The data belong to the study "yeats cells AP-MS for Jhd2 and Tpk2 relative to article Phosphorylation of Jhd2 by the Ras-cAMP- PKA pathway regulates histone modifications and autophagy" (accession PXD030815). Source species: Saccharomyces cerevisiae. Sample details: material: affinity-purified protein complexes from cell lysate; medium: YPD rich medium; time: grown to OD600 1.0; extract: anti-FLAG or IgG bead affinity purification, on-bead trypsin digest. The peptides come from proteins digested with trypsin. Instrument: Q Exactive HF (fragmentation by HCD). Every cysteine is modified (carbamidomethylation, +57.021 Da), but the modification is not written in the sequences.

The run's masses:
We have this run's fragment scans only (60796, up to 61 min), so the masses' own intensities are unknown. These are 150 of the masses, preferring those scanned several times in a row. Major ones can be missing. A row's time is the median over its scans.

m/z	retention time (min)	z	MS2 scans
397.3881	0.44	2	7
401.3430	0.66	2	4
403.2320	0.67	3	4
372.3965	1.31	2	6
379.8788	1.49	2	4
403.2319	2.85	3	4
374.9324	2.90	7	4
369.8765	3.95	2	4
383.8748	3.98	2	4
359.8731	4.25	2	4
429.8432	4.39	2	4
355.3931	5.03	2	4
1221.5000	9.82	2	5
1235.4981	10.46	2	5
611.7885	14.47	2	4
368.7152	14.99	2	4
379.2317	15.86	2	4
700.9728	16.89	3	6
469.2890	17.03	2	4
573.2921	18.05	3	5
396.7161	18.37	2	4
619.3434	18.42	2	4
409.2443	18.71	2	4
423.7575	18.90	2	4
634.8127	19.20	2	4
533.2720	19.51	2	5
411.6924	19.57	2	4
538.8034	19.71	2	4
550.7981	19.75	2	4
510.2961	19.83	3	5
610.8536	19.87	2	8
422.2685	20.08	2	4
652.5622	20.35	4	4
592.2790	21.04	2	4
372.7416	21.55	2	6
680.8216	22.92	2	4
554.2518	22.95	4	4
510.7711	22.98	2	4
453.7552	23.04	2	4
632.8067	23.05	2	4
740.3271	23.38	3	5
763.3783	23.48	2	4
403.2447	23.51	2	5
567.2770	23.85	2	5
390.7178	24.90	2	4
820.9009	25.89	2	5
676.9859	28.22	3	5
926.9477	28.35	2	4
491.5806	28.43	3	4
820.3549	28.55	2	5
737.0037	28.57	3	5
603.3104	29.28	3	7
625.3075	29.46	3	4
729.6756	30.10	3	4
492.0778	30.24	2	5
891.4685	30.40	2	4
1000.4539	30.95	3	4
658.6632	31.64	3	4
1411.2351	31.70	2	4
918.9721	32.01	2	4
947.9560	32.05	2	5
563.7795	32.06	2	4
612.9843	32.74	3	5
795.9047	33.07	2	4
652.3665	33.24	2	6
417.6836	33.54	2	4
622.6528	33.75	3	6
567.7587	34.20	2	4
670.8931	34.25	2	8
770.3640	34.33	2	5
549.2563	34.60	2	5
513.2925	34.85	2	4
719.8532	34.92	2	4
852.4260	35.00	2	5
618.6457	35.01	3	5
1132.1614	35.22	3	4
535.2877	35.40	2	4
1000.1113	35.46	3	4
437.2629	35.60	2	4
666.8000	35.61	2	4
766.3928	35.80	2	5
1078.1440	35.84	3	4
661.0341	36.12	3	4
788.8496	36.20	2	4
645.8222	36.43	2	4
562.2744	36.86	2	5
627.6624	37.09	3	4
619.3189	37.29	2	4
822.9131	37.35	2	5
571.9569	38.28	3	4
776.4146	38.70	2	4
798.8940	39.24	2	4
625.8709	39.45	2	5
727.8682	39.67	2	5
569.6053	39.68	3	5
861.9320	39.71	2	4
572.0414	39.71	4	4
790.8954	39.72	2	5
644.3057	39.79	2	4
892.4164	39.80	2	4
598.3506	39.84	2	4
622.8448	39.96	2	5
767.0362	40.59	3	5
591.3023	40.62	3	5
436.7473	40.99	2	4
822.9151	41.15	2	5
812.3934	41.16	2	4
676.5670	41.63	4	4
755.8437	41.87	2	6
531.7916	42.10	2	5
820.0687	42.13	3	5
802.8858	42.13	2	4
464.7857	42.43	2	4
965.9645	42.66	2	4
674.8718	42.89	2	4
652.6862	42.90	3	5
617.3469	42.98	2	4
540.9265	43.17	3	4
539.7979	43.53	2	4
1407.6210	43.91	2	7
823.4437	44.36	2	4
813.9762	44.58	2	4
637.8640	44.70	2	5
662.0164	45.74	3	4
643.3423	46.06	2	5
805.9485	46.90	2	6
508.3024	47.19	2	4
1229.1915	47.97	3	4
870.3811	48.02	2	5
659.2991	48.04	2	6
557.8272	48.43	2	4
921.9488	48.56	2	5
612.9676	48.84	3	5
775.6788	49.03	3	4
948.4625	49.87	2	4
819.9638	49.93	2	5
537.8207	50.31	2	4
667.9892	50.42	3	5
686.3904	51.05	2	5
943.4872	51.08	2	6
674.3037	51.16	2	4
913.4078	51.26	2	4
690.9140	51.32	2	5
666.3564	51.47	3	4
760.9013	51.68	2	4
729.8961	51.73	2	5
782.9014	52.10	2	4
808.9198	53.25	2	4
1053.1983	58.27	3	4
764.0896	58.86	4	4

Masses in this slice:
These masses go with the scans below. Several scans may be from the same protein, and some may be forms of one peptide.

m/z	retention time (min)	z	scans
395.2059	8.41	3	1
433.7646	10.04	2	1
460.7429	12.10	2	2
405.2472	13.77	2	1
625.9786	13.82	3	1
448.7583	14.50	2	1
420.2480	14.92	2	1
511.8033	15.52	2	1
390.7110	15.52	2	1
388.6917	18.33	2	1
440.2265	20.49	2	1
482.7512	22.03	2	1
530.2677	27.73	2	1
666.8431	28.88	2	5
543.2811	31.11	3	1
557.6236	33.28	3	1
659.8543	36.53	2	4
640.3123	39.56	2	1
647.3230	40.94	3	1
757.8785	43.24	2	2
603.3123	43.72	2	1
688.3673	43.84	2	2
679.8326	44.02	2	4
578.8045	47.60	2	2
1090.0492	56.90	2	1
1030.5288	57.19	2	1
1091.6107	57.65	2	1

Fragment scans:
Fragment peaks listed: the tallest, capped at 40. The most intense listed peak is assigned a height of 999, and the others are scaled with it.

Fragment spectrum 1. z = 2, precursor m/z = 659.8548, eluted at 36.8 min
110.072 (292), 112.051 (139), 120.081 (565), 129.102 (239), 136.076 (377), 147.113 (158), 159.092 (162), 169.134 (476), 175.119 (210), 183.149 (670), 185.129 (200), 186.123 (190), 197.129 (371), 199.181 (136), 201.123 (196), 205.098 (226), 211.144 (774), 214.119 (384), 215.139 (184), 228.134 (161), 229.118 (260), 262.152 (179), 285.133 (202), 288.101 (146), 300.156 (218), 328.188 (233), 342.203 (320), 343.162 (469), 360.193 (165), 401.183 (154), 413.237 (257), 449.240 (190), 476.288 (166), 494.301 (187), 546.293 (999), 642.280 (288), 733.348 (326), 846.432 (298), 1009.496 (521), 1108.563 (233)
Proposed peptide: LPVYLTDDNLR (0.99)
What each peak is:
m/z 175.12: y1 +R
m/z 733.35: y6
m/z 846.43: y7 +L
m/z 1009.50: y8 +Y
m/z 1108.56: y9 +V
m/z 211.14: b2 +LP
m/z 183.15: a2
m/z 343.16: int DNL
m/z 360.19: int PVY
m/z 136.08: Imm-Y

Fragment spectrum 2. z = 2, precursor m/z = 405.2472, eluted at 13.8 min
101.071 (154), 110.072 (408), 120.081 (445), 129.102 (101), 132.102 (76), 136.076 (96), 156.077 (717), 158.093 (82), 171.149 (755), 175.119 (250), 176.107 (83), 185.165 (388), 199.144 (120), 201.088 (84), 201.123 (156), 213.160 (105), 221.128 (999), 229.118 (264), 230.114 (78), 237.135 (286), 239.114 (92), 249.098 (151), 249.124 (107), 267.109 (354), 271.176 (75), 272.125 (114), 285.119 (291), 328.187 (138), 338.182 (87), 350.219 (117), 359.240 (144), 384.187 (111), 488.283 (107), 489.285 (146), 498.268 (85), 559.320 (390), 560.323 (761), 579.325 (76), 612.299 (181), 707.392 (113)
Proposed peptide: VLVHTQI (0.40); another sequence or form (0.60)
What each peak is:
m/z 132.10: y1 +I
m/z 498.27: y4 +HTQ
m/z 213.16: b2 +VL
m/z 579.33: y5-H2O
m/z 185.17: a2
m/z 101.07: Imm-Q
m/z 110.07: Imm-H

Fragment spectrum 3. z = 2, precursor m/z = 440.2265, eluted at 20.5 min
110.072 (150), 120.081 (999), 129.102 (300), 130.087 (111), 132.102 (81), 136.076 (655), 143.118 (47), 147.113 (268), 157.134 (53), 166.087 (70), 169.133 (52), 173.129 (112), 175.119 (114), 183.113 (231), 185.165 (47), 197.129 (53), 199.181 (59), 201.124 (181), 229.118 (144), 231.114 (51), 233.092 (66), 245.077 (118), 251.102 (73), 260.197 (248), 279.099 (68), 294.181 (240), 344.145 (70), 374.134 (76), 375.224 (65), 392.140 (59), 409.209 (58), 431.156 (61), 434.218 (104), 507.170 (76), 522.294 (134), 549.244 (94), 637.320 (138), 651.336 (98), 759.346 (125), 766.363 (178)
Proposed peptide: LDEFDLK (0.99)
What each peak is:
m/z 147.11: y1 +K
m/z 260.20: y2 +L
m/z 375.22: y3 +D
m/z 522.29: y4 +F
m/z 651.34: y5 +E
m/z 766.36: y6 +D
m/z 229.12: b2 +LD
m/z 129.10: y1-H2O
m/z 130.09: y1-NH3
m/z 201.12: a2
m/z 245.08: int DE
m/z 507.17: int DEFD
m/z 120.08: Imm-F

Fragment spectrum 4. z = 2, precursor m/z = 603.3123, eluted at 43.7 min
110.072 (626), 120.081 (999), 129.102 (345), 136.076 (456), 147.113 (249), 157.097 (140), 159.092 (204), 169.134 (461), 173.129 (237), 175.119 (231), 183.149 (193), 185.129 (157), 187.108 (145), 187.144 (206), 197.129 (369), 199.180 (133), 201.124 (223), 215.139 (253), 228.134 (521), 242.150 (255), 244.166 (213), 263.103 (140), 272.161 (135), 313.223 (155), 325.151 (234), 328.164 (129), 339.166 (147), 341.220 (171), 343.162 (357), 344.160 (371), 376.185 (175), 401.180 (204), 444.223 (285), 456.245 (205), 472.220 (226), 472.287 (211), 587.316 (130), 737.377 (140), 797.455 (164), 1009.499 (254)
Proposed peptide: not identified

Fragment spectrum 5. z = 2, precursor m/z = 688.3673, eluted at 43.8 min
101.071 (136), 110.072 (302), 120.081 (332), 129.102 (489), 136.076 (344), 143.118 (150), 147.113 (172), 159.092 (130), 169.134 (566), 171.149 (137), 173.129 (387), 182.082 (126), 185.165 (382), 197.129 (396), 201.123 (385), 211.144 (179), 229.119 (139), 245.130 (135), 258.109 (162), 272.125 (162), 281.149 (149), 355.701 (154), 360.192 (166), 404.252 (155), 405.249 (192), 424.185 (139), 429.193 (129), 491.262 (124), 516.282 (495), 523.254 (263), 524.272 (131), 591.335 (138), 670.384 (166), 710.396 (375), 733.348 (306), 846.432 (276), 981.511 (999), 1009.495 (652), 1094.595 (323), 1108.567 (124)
Compared with scan 1, this peptide measures about 57.03 Da heavier. The peaks in common include scan 1's y6, y7, y8 and y9.
Proposed peptide: GLPVYLTDDNLR (0.90)
What each peak is:
m/z 733.35: y6
m/z 846.43: y7 +L
m/z 1009.50: y8 +Y
m/z 1108.57: y9 +V
m/z 143.12: a2
m/z 136.08: Imm-Y

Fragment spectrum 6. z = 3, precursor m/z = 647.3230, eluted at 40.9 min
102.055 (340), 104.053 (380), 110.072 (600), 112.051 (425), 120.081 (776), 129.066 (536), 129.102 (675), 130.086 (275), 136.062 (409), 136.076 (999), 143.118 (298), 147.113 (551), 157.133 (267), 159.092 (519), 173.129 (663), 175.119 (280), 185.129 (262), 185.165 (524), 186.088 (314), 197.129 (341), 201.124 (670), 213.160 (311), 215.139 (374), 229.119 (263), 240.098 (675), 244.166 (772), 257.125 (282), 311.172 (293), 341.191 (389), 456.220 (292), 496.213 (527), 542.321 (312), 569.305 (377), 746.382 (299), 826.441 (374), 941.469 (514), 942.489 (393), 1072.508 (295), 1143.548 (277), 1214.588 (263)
Proposed peptide: EQANAVIAAMDGTVIDGHK (0.99)
What each peak is:
m/z 147.11: y1 +K
m/z 341.19: y3 +GH
m/z 456.22: y4 +D
m/z 569.31: y5 +I
m/z 826.44: y8 +GTV
m/z 941.47: y9 +D
m/z 1072.51: y10 +M
m/z 1143.55: y11 +A
m/z 1214.59: y12 +A
m/z 129.10: y1-H2O
m/z 130.09: y1-NH3
m/z 240.10: b2-H2O
m/z 496.21: b5-H2O
m/z 102.06: a1
m/z 257.13: int ANA
m/z 104.05: Imm-M
m/z 110.07: Imm-H

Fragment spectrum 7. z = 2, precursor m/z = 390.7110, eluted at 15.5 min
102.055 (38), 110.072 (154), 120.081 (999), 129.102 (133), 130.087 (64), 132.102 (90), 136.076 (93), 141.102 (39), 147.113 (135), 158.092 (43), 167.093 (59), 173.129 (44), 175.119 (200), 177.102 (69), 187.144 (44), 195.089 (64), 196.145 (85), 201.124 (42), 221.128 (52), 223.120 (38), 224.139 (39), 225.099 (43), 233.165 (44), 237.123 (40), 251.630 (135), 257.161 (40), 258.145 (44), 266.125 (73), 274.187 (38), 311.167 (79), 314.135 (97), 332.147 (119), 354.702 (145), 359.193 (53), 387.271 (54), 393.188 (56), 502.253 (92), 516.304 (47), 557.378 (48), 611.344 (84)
Proposed peptide: HGHLGFL (0.90)
What each peak is:
m/z 132.10: y1 +L
m/z 195.09: b2 +HG
m/z 332.15: b3 +H
m/z 223.12: b4++ +L
m/z 502.25: b5 +G
m/z 251.63: b5++
m/z 314.14: b3-H2O
m/z 167.09: a2
m/z 110.07: Imm-H
m/z 120.08: Imm-F

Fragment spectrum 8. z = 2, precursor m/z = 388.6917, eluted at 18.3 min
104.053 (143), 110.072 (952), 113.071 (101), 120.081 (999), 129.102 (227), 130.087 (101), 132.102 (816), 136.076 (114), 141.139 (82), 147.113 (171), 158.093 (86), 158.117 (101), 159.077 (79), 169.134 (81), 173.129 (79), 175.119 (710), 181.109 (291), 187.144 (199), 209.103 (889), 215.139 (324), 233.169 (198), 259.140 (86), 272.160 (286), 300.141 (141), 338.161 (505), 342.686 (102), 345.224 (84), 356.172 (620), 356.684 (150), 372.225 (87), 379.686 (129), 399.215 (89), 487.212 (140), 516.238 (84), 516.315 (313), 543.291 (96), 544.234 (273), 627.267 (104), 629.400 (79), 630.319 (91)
Proposed peptide: HAFMGTL (0.95)
What each peak is:
m/z 132.10: y1 +L
m/z 209.10: b2 +HA
m/z 356.17: b3 +F
m/z 487.21: b4 +M
m/z 544.23: b5 +G
m/z 215.14: y2-H2O
m/z 272.16: y3-H2O
m/z 338.16: b3-H2O
m/z 627.27: b6-H2O
m/z 181.11: a2
m/z 516.24: a5
m/z 379.69: parent-H2O++
m/z 159.08: int GT
m/z 104.05: Imm-M
m/z 110.07: Imm-H
m/z 120.08: Imm-F

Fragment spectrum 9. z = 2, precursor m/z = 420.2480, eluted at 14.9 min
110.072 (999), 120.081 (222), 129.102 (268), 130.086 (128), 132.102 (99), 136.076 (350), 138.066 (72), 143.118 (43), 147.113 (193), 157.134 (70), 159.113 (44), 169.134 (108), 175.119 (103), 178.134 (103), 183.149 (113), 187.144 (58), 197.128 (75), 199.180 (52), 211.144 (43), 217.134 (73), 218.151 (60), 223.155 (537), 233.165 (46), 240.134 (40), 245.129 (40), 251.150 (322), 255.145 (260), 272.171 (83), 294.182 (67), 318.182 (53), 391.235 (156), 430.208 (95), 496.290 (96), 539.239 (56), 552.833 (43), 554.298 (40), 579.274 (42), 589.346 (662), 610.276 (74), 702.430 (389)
Proposed peptide: HLGFLPR (0.90)
What each peak is:
m/z 175.12: y1 +R
m/z 272.17: y2 +P
m/z 589.35: y5 +GFL
m/z 702.43: y6 +L
m/z 251.15: b2 +HL
m/z 255.15: y2-NH3
m/z 223.16: a2
m/z 183.15: int LP-CO
m/z 211.14: int LP
m/z 318.18: int LGF
m/z 110.07: Imm-H
m/z 120.08: Imm-F

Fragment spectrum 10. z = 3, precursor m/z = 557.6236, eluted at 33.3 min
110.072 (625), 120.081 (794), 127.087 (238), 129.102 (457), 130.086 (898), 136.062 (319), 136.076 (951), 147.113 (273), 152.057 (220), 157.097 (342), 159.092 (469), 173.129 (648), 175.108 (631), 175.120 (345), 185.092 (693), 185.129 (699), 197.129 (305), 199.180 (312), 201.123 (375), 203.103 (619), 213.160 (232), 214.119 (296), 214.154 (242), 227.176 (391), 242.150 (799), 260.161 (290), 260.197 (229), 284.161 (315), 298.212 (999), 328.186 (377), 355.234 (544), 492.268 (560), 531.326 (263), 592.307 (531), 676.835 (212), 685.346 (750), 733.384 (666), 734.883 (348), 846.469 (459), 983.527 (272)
Proposed peptide: TTVWAEHLSDEVKR (0.99)
What each peak is:
m/z 175.12: y1 +R
m/z 531.33: y4 +EVK
m/z 733.38: y6 +SD
m/z 846.47: y7 +L
m/z 983.53: y8 +H
m/z 492.27: y8++
m/z 592.31: y10++ +AE
m/z 685.35: y11++ +W
m/z 734.88: y12++ +V
m/z 203.10: b2 +TT
m/z 676.84: y11-NH3++
m/z 185.09: b2-H2O
m/z 284.16: b3-H2O
m/z 175.11: a2
m/z 173.13: int TV-CO
m/z 201.12: int TV
m/z 110.07: Imm-H
m/z 159.09: Imm-W

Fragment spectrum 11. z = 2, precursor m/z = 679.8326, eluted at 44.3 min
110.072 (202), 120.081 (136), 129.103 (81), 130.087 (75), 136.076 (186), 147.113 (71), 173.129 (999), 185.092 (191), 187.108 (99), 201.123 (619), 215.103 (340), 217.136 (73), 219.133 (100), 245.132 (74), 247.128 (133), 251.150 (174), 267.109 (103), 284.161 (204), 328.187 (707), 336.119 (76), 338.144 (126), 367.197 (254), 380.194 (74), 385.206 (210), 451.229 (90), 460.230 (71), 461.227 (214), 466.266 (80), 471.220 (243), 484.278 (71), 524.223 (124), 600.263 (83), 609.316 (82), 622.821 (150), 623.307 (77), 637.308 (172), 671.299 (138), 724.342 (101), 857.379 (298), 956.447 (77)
Proposed peptide: SLTTVWAEHLSD (0.99)
What each peak is:
m/z 471.22: y4
m/z 600.26: y5 +E
m/z 671.30: y6 +A
m/z 857.38: y7 +W
m/z 956.45: y8 +V
m/z 201.12: b2 +SL
m/z 284.16: b3-H2O
m/z 385.21: b4-H2O
m/z 484.28: b5-H2O
m/z 173.13: a2
m/z 251.15: int HL
m/z 267.11: int EH
m/z 338.14: int AEH
m/z 380.19: int EHL
m/z 451.23: int AEHL
m/z 524.22: int WAEH
m/z 110.07: Imm-H

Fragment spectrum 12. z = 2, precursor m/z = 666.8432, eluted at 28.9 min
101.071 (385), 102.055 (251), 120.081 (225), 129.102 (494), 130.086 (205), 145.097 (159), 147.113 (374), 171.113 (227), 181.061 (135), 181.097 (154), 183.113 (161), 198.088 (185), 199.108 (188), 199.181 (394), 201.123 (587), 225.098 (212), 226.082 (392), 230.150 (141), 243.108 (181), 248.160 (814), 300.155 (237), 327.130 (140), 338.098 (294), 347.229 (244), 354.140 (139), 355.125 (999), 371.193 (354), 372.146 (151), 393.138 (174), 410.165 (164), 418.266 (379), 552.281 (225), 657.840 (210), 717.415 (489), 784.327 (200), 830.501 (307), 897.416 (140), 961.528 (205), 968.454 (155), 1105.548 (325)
Proposed peptide: QNEMIDAIAVTK (0.99)
What each peak is:
m/z 147.11: y1 +K
m/z 248.16: y2 +T
m/z 347.23: y3 +V
m/z 418.27: y4 +A
m/z 717.42: y7 +DAI
m/z 830.50: y8 +I
m/z 243.11: b2 +QN
m/z 129.10: y1-H2O
m/z 130.09: y1-NH3
m/z 230.15: y2-H2O
m/z 225.10: b2-H2O
m/z 226.08: b2-NH3
m/z 354.14: b3-H2O
m/z 355.13: b3-NH3
m/z 784.33: b7-H2O
m/z 897.42: b8-H2O
m/z 968.45: b9-H2O
m/z 101.07: a1
m/z 657.84: parent-H2O++
m/z 171.11: int AV
m/z 183.11: int VT-H2O
m/z 201.12: int VT
m/z 300.16: int IDA
m/z 371.19: int DAIA
m/z 102.06: Imm-E

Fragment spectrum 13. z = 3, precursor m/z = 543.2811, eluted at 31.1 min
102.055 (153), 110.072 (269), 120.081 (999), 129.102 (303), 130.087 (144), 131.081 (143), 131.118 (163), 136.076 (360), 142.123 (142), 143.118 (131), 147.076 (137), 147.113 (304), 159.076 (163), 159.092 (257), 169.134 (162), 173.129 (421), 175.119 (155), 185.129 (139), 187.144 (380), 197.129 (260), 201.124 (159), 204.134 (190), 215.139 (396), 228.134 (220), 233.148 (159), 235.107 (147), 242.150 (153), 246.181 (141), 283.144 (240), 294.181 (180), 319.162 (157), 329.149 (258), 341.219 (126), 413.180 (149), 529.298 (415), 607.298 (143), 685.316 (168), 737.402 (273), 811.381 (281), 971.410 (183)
Proposed peptide: LTTVWAEHLSDEVK (0.75); another sequence or form (0.25)
What each peak is:
m/z 147.11: y1 +K
m/z 246.18: y2 +V
m/z 607.30: y10++
m/z 215.14: b2 +LT
m/z 129.10: y1-H2O
m/z 130.09: y1-NH3
m/z 197.13: b2-H2O
m/z 187.14: a2
m/z 102.06: Imm-E
m/z 110.07: Imm-H
m/z 159.09: Imm-W

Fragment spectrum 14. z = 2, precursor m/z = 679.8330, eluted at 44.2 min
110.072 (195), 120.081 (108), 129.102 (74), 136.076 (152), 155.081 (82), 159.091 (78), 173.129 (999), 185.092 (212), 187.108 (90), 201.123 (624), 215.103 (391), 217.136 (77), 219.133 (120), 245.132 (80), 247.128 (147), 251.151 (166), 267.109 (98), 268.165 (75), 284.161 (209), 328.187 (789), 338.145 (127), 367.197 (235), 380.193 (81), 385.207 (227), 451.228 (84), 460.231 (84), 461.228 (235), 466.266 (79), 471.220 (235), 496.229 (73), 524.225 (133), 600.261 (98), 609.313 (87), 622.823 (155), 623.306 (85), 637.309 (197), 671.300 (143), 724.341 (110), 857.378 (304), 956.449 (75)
The same precursor as scan 11 and at about the same time. Shared peaks include scan 11's b2, y4, y5, y6, y7 and y8.
Proposed peptide: SLTTVWAEHLSD (0.99)
What each peak is:
m/z 471.22: y4
m/z 600.26: y5 +E
m/z 671.30: y6 +A
m/z 857.38: y7 +W
m/z 956.45: y8 +V
m/z 201.12: b2 +SL
m/z 284.16: b3-H2O
m/z 385.21: b4-H2O
m/z 173.13: a2
m/z 251.15: int HL
m/z 267.11: int EH
m/z 338.15: int AEH
m/z 380.19: int EHL
m/z 451.23: int AEHL
m/z 524.23: int WAEH
m/z 110.07: Imm-H
m/z 159.09: Imm-W

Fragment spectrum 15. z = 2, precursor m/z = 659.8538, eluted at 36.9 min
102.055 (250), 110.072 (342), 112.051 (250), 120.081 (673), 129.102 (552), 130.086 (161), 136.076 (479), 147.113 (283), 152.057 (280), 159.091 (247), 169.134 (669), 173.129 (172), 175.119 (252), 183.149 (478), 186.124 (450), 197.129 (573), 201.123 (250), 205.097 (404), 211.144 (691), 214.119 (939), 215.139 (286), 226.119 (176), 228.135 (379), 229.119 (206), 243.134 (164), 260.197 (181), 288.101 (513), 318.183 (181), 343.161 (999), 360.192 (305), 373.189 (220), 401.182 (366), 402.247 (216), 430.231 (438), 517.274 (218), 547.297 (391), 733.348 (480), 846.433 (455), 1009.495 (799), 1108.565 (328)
Same precursor as scan 1 and at about the same time. Recurring here: that scan's b2, y1, y6, y7, y8 and y9.
Proposed peptide: LPVYLTDDNLR (0.99)
What each peak is:
m/z 175.12: y1 +R
m/z 402.25: y3 +NL
m/z 517.27: y4 +D
m/z 733.35: y6 +TD
m/z 846.43: y7 +L
m/z 1009.50: y8 +Y
m/z 1108.57: y9 +V
m/z 211.14: b2 +LP
m/z 183.15: a2
m/z 343.16: int DNL
m/z 360.19: int PVY
m/z 136.08: Imm-Y

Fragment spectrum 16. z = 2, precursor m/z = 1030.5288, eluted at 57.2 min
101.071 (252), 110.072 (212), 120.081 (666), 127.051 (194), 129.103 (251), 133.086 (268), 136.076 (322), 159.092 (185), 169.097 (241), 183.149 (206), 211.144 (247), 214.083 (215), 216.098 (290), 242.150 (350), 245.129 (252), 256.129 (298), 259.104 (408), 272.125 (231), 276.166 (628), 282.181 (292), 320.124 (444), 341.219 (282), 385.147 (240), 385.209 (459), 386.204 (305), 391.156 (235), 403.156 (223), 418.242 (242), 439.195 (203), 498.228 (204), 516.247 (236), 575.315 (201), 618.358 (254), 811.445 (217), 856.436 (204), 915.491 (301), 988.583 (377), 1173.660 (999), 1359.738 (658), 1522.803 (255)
Proposed peptide: LFSPFGELEEVHVALDTR picked at isotope +1 (0.60); another sequence or form (0.40)
What each peak is:
m/z 276.17: y2 +TR
m/z 575.32: y5 +ALD
m/z 811.45: y7 +HV
m/z 856.44: y15++
m/z 110.07: Imm-H
m/z 120.08: Imm-F

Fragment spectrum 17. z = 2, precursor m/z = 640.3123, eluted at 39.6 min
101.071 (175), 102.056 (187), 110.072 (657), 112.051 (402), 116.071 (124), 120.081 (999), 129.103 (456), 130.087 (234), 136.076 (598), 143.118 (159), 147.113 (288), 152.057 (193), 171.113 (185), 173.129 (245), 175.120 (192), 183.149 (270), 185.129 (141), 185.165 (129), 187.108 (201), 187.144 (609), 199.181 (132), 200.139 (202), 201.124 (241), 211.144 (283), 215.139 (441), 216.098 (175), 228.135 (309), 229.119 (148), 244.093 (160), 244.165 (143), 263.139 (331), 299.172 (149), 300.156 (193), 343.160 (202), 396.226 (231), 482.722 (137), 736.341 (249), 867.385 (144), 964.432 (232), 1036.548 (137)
Proposed peptide: TITPMGGFVHYG (0.70); another sequence or form (0.30)
What each peak is:
m/z 736.34: y7
m/z 867.39: y8 +M
m/z 964.43: y9 +P
m/z 482.72: y9++
m/z 215.14: b2 +TI
m/z 187.14: a2
m/z 110.07: Imm-H
m/z 120.08: Imm-F
m/z 136.08: Imm-Y

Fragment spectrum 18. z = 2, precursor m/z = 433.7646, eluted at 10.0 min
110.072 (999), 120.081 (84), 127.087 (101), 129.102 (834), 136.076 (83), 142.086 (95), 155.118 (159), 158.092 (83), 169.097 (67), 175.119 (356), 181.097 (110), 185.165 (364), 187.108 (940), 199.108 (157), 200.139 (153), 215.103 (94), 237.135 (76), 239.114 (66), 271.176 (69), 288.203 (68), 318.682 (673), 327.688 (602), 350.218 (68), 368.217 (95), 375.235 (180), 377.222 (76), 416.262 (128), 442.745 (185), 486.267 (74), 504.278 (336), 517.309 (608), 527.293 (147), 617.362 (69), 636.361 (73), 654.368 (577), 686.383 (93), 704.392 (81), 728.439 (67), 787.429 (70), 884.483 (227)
Proposed peptide: LVHTQIR (0.99)
What each peak is:
m/z 175.12: y1 +R
m/z 288.20: y2 +I
m/z 416.26: y3 +Q
m/z 517.31: y4 +T
m/z 654.37: y5 +H
m/z 327.69: y5++
m/z 377.22: y6++ +V
m/z 350.22: b3 +LVH
m/z 158.09: y1-NH3
m/z 271.18: y2-NH3
m/z 636.36: y5-H2O
m/z 318.68: y5-H2O++
m/z 368.22: y6-H2O++
m/z 185.17: a2
m/z 237.14: int VH
m/z 239.11: int HT
m/z 110.07: Imm-H

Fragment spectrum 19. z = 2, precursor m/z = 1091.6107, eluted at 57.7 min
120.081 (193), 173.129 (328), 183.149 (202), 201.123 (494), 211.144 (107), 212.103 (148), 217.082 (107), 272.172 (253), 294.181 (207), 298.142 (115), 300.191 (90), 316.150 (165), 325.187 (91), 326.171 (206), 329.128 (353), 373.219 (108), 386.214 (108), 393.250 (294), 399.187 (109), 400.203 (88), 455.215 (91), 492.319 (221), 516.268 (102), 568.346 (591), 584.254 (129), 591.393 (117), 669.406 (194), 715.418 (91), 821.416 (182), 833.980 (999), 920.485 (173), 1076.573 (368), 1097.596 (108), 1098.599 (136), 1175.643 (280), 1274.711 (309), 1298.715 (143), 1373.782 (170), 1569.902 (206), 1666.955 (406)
Proposed peptide: TVVDTPPVVVVGVVGYVETPR (0.99)
What each peak is:
m/z 272.17: y2 +PR
m/z 373.22: y3 +T
m/z 821.42: y7
m/z 920.49: y8 +V
m/z 1076.57: y10 +GV
m/z 1175.64: y11 +V
m/z 1274.71: y12 +V
m/z 1373.78: y13 +V
m/z 1569.90: y15 +PV
m/z 1666.96: y16 +P
m/z 833.98: y16++
m/z 201.12: b2 +TV
m/z 300.19: b3 +V
m/z 516.27: b5 +DT
m/z 173.13: a2
m/z 217.08: int DT
m/z 294.18: int PPV
m/z 298.14: int VDT-H2O
m/z 316.15: int VDT
m/z 393.25: int PPVV
m/z 492.32: int PPVVV

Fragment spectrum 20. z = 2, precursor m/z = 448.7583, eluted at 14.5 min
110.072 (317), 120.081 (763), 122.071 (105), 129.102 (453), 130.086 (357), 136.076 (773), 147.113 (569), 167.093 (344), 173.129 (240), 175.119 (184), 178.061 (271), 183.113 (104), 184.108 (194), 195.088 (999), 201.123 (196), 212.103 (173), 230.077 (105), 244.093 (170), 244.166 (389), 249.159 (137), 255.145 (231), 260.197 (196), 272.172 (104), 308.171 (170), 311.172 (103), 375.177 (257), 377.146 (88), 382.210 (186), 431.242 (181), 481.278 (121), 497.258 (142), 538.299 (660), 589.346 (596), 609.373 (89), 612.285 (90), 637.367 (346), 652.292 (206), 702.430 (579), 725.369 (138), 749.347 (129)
Compared with scan 9, the neutral mass is about 57.02 Da heavier. Recurring here: scan 9's y1, y2, y5 and y6. Shifted by that mass: scan 9's b2 to 308.17 (b3 here).
Proposed peptide: GHLGFLPR (0.95)
What each peak is:
m/z 175.12: y1 +R
m/z 272.17: y2 +P
m/z 589.35: y5 +GFL
m/z 702.43: y6 +L
m/z 195.09: b2 +GH
m/z 308.17: b3 +L
m/z 255.15: y2-NH3
m/z 167.09: a2
m/z 110.07: Imm-H
m/z 120.08: Imm-F

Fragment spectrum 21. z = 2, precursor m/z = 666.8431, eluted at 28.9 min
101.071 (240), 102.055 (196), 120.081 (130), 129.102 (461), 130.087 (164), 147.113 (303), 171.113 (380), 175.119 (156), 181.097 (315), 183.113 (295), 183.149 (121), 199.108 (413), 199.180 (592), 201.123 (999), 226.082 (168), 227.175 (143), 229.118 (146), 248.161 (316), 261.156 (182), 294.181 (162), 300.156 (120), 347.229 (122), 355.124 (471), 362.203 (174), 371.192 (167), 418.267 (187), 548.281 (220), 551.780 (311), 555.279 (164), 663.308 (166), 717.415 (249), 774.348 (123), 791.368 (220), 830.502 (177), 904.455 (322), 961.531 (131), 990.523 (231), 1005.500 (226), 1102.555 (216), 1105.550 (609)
Same precursor as scan 12 and at about the same time. Shared peaks include that scan's y1, y2, y3, y4, y7 and y8.
Proposed peptide: QNEMIDAIAVTK (0.99)
What each peak is:
m/z 147.11: y1 +K
m/z 248.16: y2 +T
m/z 347.23: y3 +V
m/z 418.27: y4 +A
m/z 717.42: y7 +DAI
m/z 830.50: y8 +I
m/z 961.53: y9 +M
m/z 129.10: y1-H2O
m/z 130.09: y1-NH3
m/z 226.08: b2-NH3
m/z 355.12: b3-NH3
m/z 101.07: a1
m/z 300.16: int IDA
m/z 371.19: int DAIA
m/z 102.06: Imm-E

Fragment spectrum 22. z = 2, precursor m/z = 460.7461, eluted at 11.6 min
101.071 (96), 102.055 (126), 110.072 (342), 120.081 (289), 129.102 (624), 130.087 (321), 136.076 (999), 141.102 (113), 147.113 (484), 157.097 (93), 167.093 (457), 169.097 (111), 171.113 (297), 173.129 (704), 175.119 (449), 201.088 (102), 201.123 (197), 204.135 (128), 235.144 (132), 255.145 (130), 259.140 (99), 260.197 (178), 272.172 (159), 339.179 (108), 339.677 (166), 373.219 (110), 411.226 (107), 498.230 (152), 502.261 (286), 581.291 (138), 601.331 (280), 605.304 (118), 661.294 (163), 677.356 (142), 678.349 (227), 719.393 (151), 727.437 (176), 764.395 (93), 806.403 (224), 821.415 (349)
Against scan 19, this peptide measures about 1261.73 Da lighter. Recurring here: scan 19's y2, y3 and y7.
Proposed peptide: VGYVETPR (0.99)
What each peak is:
m/z 175.12: y1 +R
m/z 272.17: y2 +P
m/z 373.22: y3 +T
m/z 502.26: y4 +E
m/z 601.33: y5 +V
m/z 764.40: y6 +Y
m/z 821.42: y7 +G
m/z 157.10: b2 +VG
m/z 255.15: y2-NH3
m/z 129.10: a2
m/z 102.06: Imm-E
m/z 136.08: Imm-Y

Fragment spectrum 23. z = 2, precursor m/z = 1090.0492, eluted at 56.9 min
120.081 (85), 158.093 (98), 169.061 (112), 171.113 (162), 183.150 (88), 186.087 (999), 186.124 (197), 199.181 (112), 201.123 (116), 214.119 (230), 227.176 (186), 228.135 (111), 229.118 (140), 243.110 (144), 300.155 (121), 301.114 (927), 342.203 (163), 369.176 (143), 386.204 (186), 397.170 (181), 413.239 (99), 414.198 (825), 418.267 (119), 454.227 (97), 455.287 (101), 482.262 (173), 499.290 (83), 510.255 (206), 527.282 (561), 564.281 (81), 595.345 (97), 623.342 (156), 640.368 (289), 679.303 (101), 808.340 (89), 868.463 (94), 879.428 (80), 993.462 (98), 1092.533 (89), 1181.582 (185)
Proposed peptide: VAVDSVFEQNEMIDAIAVTK (0.60); another sequence or form (0.40)
What each peak is:
m/z 418.27: y4
m/z 171.11: b2 +VA
m/z 454.23: b5-H2O
m/z 120.08: Imm-F

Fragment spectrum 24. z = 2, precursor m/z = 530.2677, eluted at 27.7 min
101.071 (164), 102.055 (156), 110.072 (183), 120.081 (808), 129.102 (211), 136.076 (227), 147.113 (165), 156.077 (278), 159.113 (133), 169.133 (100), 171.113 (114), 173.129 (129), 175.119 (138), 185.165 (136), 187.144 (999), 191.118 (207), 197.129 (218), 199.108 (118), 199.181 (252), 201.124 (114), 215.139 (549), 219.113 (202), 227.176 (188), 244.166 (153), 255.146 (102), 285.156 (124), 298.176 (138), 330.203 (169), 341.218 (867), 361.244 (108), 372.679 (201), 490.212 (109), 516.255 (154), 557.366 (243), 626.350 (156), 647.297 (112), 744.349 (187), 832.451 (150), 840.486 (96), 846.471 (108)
Proposed peptide: TITPMGGFVH (0.99)
What each peak is:
m/z 156.08: y1 +H
m/z 255.15: y2 +V
m/z 516.26: y5 +GGF
m/z 647.30: y6 +M
m/z 744.35: y7 +P
m/z 372.68: y7++
m/z 215.14: b2 +TI
m/z 197.13: b2-H2O
m/z 298.18: b3-H2O
m/z 187.14: a2
m/z 171.11: int TP-CO
m/z 199.11: int TP
m/z 490.21: int PMGGF
m/z 110.07: Imm-H
m/z 120.08: Imm-F

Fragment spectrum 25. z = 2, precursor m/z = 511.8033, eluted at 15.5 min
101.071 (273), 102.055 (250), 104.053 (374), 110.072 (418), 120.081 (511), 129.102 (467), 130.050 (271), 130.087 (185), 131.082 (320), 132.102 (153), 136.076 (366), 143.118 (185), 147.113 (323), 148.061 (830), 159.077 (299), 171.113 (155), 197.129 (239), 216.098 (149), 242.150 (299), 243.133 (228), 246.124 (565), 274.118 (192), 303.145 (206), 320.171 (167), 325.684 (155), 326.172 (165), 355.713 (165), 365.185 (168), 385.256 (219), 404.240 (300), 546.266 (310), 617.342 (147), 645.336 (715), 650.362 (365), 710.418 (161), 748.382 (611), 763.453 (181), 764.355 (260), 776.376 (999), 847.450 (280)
Proposed peptide: KAHLAEIQL (0.70); another sequence or form (0.30)
What each peak is:
m/z 132.10: y1 +L
m/z 650.36: b6
m/z 325.68: b6++
m/z 763.45: b7 +I
m/z 242.15: y2-H2O
m/z 243.13: y2-NH3
m/z 320.17: b3-NH3
m/z 101.07: Imm-Q
m/z 102.06: Imm-E
m/z 110.07: Imm-H

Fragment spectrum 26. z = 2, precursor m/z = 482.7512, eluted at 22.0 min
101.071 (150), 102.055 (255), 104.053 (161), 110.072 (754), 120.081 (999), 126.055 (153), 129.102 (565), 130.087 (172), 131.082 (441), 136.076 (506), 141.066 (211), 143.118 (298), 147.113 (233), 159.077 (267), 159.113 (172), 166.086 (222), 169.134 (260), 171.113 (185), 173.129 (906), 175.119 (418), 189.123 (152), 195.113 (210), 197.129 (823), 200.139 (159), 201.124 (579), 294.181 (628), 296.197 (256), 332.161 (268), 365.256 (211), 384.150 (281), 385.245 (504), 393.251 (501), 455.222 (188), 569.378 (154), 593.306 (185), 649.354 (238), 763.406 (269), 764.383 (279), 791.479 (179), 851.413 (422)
Proposed peptide: ISDMIMVR (0.98)
What each peak is:
m/z 175.12: y1 +R
m/z 649.35: y5
m/z 764.38: y6 +D
m/z 851.41: y7 +S
m/z 201.12: b2 +IS
m/z 173.13: a2
m/z 104.05: Imm-M

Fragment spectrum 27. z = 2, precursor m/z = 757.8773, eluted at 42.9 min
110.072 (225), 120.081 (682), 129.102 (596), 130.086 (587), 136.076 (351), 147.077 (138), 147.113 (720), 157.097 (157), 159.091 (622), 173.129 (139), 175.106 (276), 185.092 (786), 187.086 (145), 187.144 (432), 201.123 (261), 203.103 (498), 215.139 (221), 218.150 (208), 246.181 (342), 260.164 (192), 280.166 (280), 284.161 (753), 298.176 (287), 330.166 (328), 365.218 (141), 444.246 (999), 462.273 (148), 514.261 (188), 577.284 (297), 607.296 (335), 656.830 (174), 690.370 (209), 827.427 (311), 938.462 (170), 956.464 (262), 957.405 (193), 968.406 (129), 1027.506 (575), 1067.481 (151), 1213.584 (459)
Against scan 10, this peptide measures about 156.11 Da lighter. Shared peaks include that scan's b2. Moved by the same mass, divided by the ion's charge: that scan's y6 to 577.28 (y5 here), y7 to 690.37 (y6 here), y8 to 827.43 (y7 here), y10++ to 514.26 (y9++ here), y11++ to 607.30 (y10++ here).
Proposed peptide: TTVWAEHLSDEVK (0.99)
What each peak is:
m/z 147.11: y1 +K
m/z 246.18: y2 +V
m/z 577.28: y5 +SDE
m/z 690.37: y6 +L
m/z 827.43: y7 +H
m/z 956.46: y8 +E
m/z 1027.51: y9 +A
m/z 514.26: y9++
m/z 1213.58: y10 +W
m/z 607.30: y10++
m/z 656.83: y11++ +V
m/z 203.10: b2 +TT
m/z 129.10: y1-H2O
m/z 130.09: y1-NH3
m/z 185.09: b2-H2O
m/z 284.16: b3-H2O
m/z 175.11: a2
m/z 173.13: int TV-CO
m/z 201.12: int TV
m/z 110.07: Imm-H
m/z 159.09: Imm-W

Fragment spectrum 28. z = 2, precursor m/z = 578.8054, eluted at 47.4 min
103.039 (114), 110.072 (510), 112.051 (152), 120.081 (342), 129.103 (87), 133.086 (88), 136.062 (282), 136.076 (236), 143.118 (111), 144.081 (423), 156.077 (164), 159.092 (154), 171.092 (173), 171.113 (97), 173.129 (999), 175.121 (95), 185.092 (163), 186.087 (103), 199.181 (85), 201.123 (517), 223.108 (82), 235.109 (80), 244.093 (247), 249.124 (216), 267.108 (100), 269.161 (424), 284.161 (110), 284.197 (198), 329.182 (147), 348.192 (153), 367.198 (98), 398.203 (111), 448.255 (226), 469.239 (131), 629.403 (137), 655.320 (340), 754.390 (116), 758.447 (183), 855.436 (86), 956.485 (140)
Compared with scan 11, the neutral mass is about 202.05 Da lighter. The peaks in common include that scan's b2. Moved by the same mass: scan 11's y4 to 269.16 (y2 here), y5 to 398.20 (y3 here), y6 to 469.24 (y4 here), y7 to 655.32 (y5 here), y8 to 754.39 (y6 here).
Proposed peptide: SLTTVWAEHL (0.99)
What each peak is:
m/z 269.16: y2 +HL
m/z 398.20: y3 +E
m/z 469.24: y4 +A
m/z 655.32: y5 +W
m/z 754.39: y6 +V
m/z 855.44: y7 +T
m/z 956.49: y8 +T
m/z 201.12: b2 +SL
m/z 284.16: b3-H2O
m/z 173.13: a2
m/z 267.11: int EH
m/z 110.07: Imm-H
m/z 159.09: Imm-W

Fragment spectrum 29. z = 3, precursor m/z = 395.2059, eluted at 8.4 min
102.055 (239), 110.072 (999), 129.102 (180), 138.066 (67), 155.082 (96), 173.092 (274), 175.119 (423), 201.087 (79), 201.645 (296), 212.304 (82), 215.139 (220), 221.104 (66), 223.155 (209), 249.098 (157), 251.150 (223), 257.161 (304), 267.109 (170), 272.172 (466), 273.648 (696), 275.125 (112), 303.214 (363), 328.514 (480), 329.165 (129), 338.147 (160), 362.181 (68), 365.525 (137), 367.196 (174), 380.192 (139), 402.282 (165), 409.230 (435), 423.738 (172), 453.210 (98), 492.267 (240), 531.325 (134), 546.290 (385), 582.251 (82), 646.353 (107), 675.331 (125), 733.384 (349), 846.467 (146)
Relative to scan 10, the neutral mass is about 487.25 Da lighter. The peaks in common include scan 10's y1, y4, y6, y7 and y8++.
Proposed peptide: AEHLSDEVKR (0.99)
What each peak is:
m/z 175.12: y1 +R
m/z 303.21: y2 +K
m/z 402.28: y3 +V
m/z 201.65: y3++
m/z 531.33: y4 +E
m/z 646.35: y5 +D
m/z 733.38: y6 +S
m/z 367.20: y6++
m/z 846.47: y7 +L
m/z 423.74: y7++
m/z 492.27: y8++ +H
m/z 328.51: y8+++
m/z 201.09: b2 +AE
m/z 338.15: b3 +H
m/z 257.16: y4-H2O++
m/z 173.09: a2
m/z 223.16: int HL-CO
m/z 249.10: int EH-H2O
m/z 251.15: int HL
m/z 267.11: int EH
m/z 362.18: int EHL-H2O
m/z 380.19: int EHL
m/z 453.21: int HLSD
m/z 102.06: Imm-E
m/z 110.07: Imm-H

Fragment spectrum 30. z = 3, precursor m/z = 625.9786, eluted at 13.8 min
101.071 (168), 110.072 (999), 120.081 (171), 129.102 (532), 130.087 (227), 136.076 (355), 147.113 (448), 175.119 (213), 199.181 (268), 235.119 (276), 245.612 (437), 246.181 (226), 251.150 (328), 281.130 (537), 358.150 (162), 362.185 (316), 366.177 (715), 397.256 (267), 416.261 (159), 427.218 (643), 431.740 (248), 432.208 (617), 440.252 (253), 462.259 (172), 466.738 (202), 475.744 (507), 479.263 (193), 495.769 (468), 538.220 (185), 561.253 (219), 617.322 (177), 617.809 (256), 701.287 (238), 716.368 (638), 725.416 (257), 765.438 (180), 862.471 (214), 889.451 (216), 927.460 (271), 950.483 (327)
Proposed peptide: HSHQAVN[+0.9840]GSGPDLITDVK (0.85); another sequence or form (0.15)
What each peak is:
m/z 147.11: y1 +K
m/z 246.18: y2 +V
m/z 462.26: y4 +TD
m/z 479.26: y9++
m/z 245.61: b4++
m/z 561.25: b5 +A
m/z 281.13: b5++
m/z 129.10: y1-H2O
m/z 130.09: y1-NH3
m/z 101.07: Imm-Q
m/z 110.07: Imm-H

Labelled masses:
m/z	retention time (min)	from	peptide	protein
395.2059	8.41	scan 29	AEHLSDEVKR	RPL3
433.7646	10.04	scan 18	LVHTQIR	RPL3
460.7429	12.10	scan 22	VGYVETPR	RPL3
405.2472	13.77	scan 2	VLVHTQI (only a guess)	RPL3, if the peptide is right
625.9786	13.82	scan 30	HSHQAVN[+0.9840]GSGPDLITDVK	MRD1
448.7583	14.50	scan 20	GHLGFLPR	RPL3
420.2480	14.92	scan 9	HLGFLPR	RPL3
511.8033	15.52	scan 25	KAHLAEIQL (uncertain)	RPL3, if the peptide is right
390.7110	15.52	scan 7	HGHLGFL	RPL3
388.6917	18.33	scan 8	HAFMGTL	RPL3
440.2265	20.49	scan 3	LDEFDLK	MRD1
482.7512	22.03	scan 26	ISDMIMVR	RSE1
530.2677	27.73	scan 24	TITPMGGFVH	RPL3
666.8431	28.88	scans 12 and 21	QNEMIDAIAVTK	RPL3
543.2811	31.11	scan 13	LTTVWAEHLSDEVK (uncertain)	RPL3, if the peptide is right
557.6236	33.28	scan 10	TTVWAEHLSDEVKR	RPL3
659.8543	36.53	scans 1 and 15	LPVYLTDDNLR	MRD1
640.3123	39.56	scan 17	TITPMGGFVHYG (uncertain)	RPL3, if the peptide is right
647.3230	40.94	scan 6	EQANAVIAAMDGTVIDGHK	MRD1
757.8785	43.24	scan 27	TTVWAEHLSDEVK	RPL3
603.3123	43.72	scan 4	unknown	-
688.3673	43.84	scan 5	GLPVYLTDDNLR	MRD1
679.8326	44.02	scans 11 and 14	SLTTVWAEHLSD	RPL3
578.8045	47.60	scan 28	SLTTVWAEHL	RPL3
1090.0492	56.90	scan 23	VAVDSVFEQNEMIDAIAVTK (uncertain)	RPL3, if the peptide is right
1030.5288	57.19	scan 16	LFSPFGELEEVHVALDTR picked at isotope +1 (uncertain)	MRD1, if the peptide is right
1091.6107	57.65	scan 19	TVVDTPPVVVVGVVGYVETPR	RPL3

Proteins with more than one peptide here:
- Scans 1, 3, 5, 6, 15 and 30: 5 peptides of Multiple RNA-binding domain-containing protein 1 (MRD1, Q06106). These scans cover residues 8-19, 30-47, 429-435 and 720-738 of its 887 residues. Scan 16 may belong here too.
- Scans 7, 8, 9, 10, 11, 12, 14, 18, 19, 20, 21, 22, 24, 27, 28 and 29: 14 peptides of Large ribosomal subunit protein uL3 (RPL3, P14126). These scans cover residues 11-19, 77-97, 101-116, 161-167, 211-222, 304-313 and 377-383 of its 387 residues. Scans 2, 13, 17, 23 and 25 may belong here too.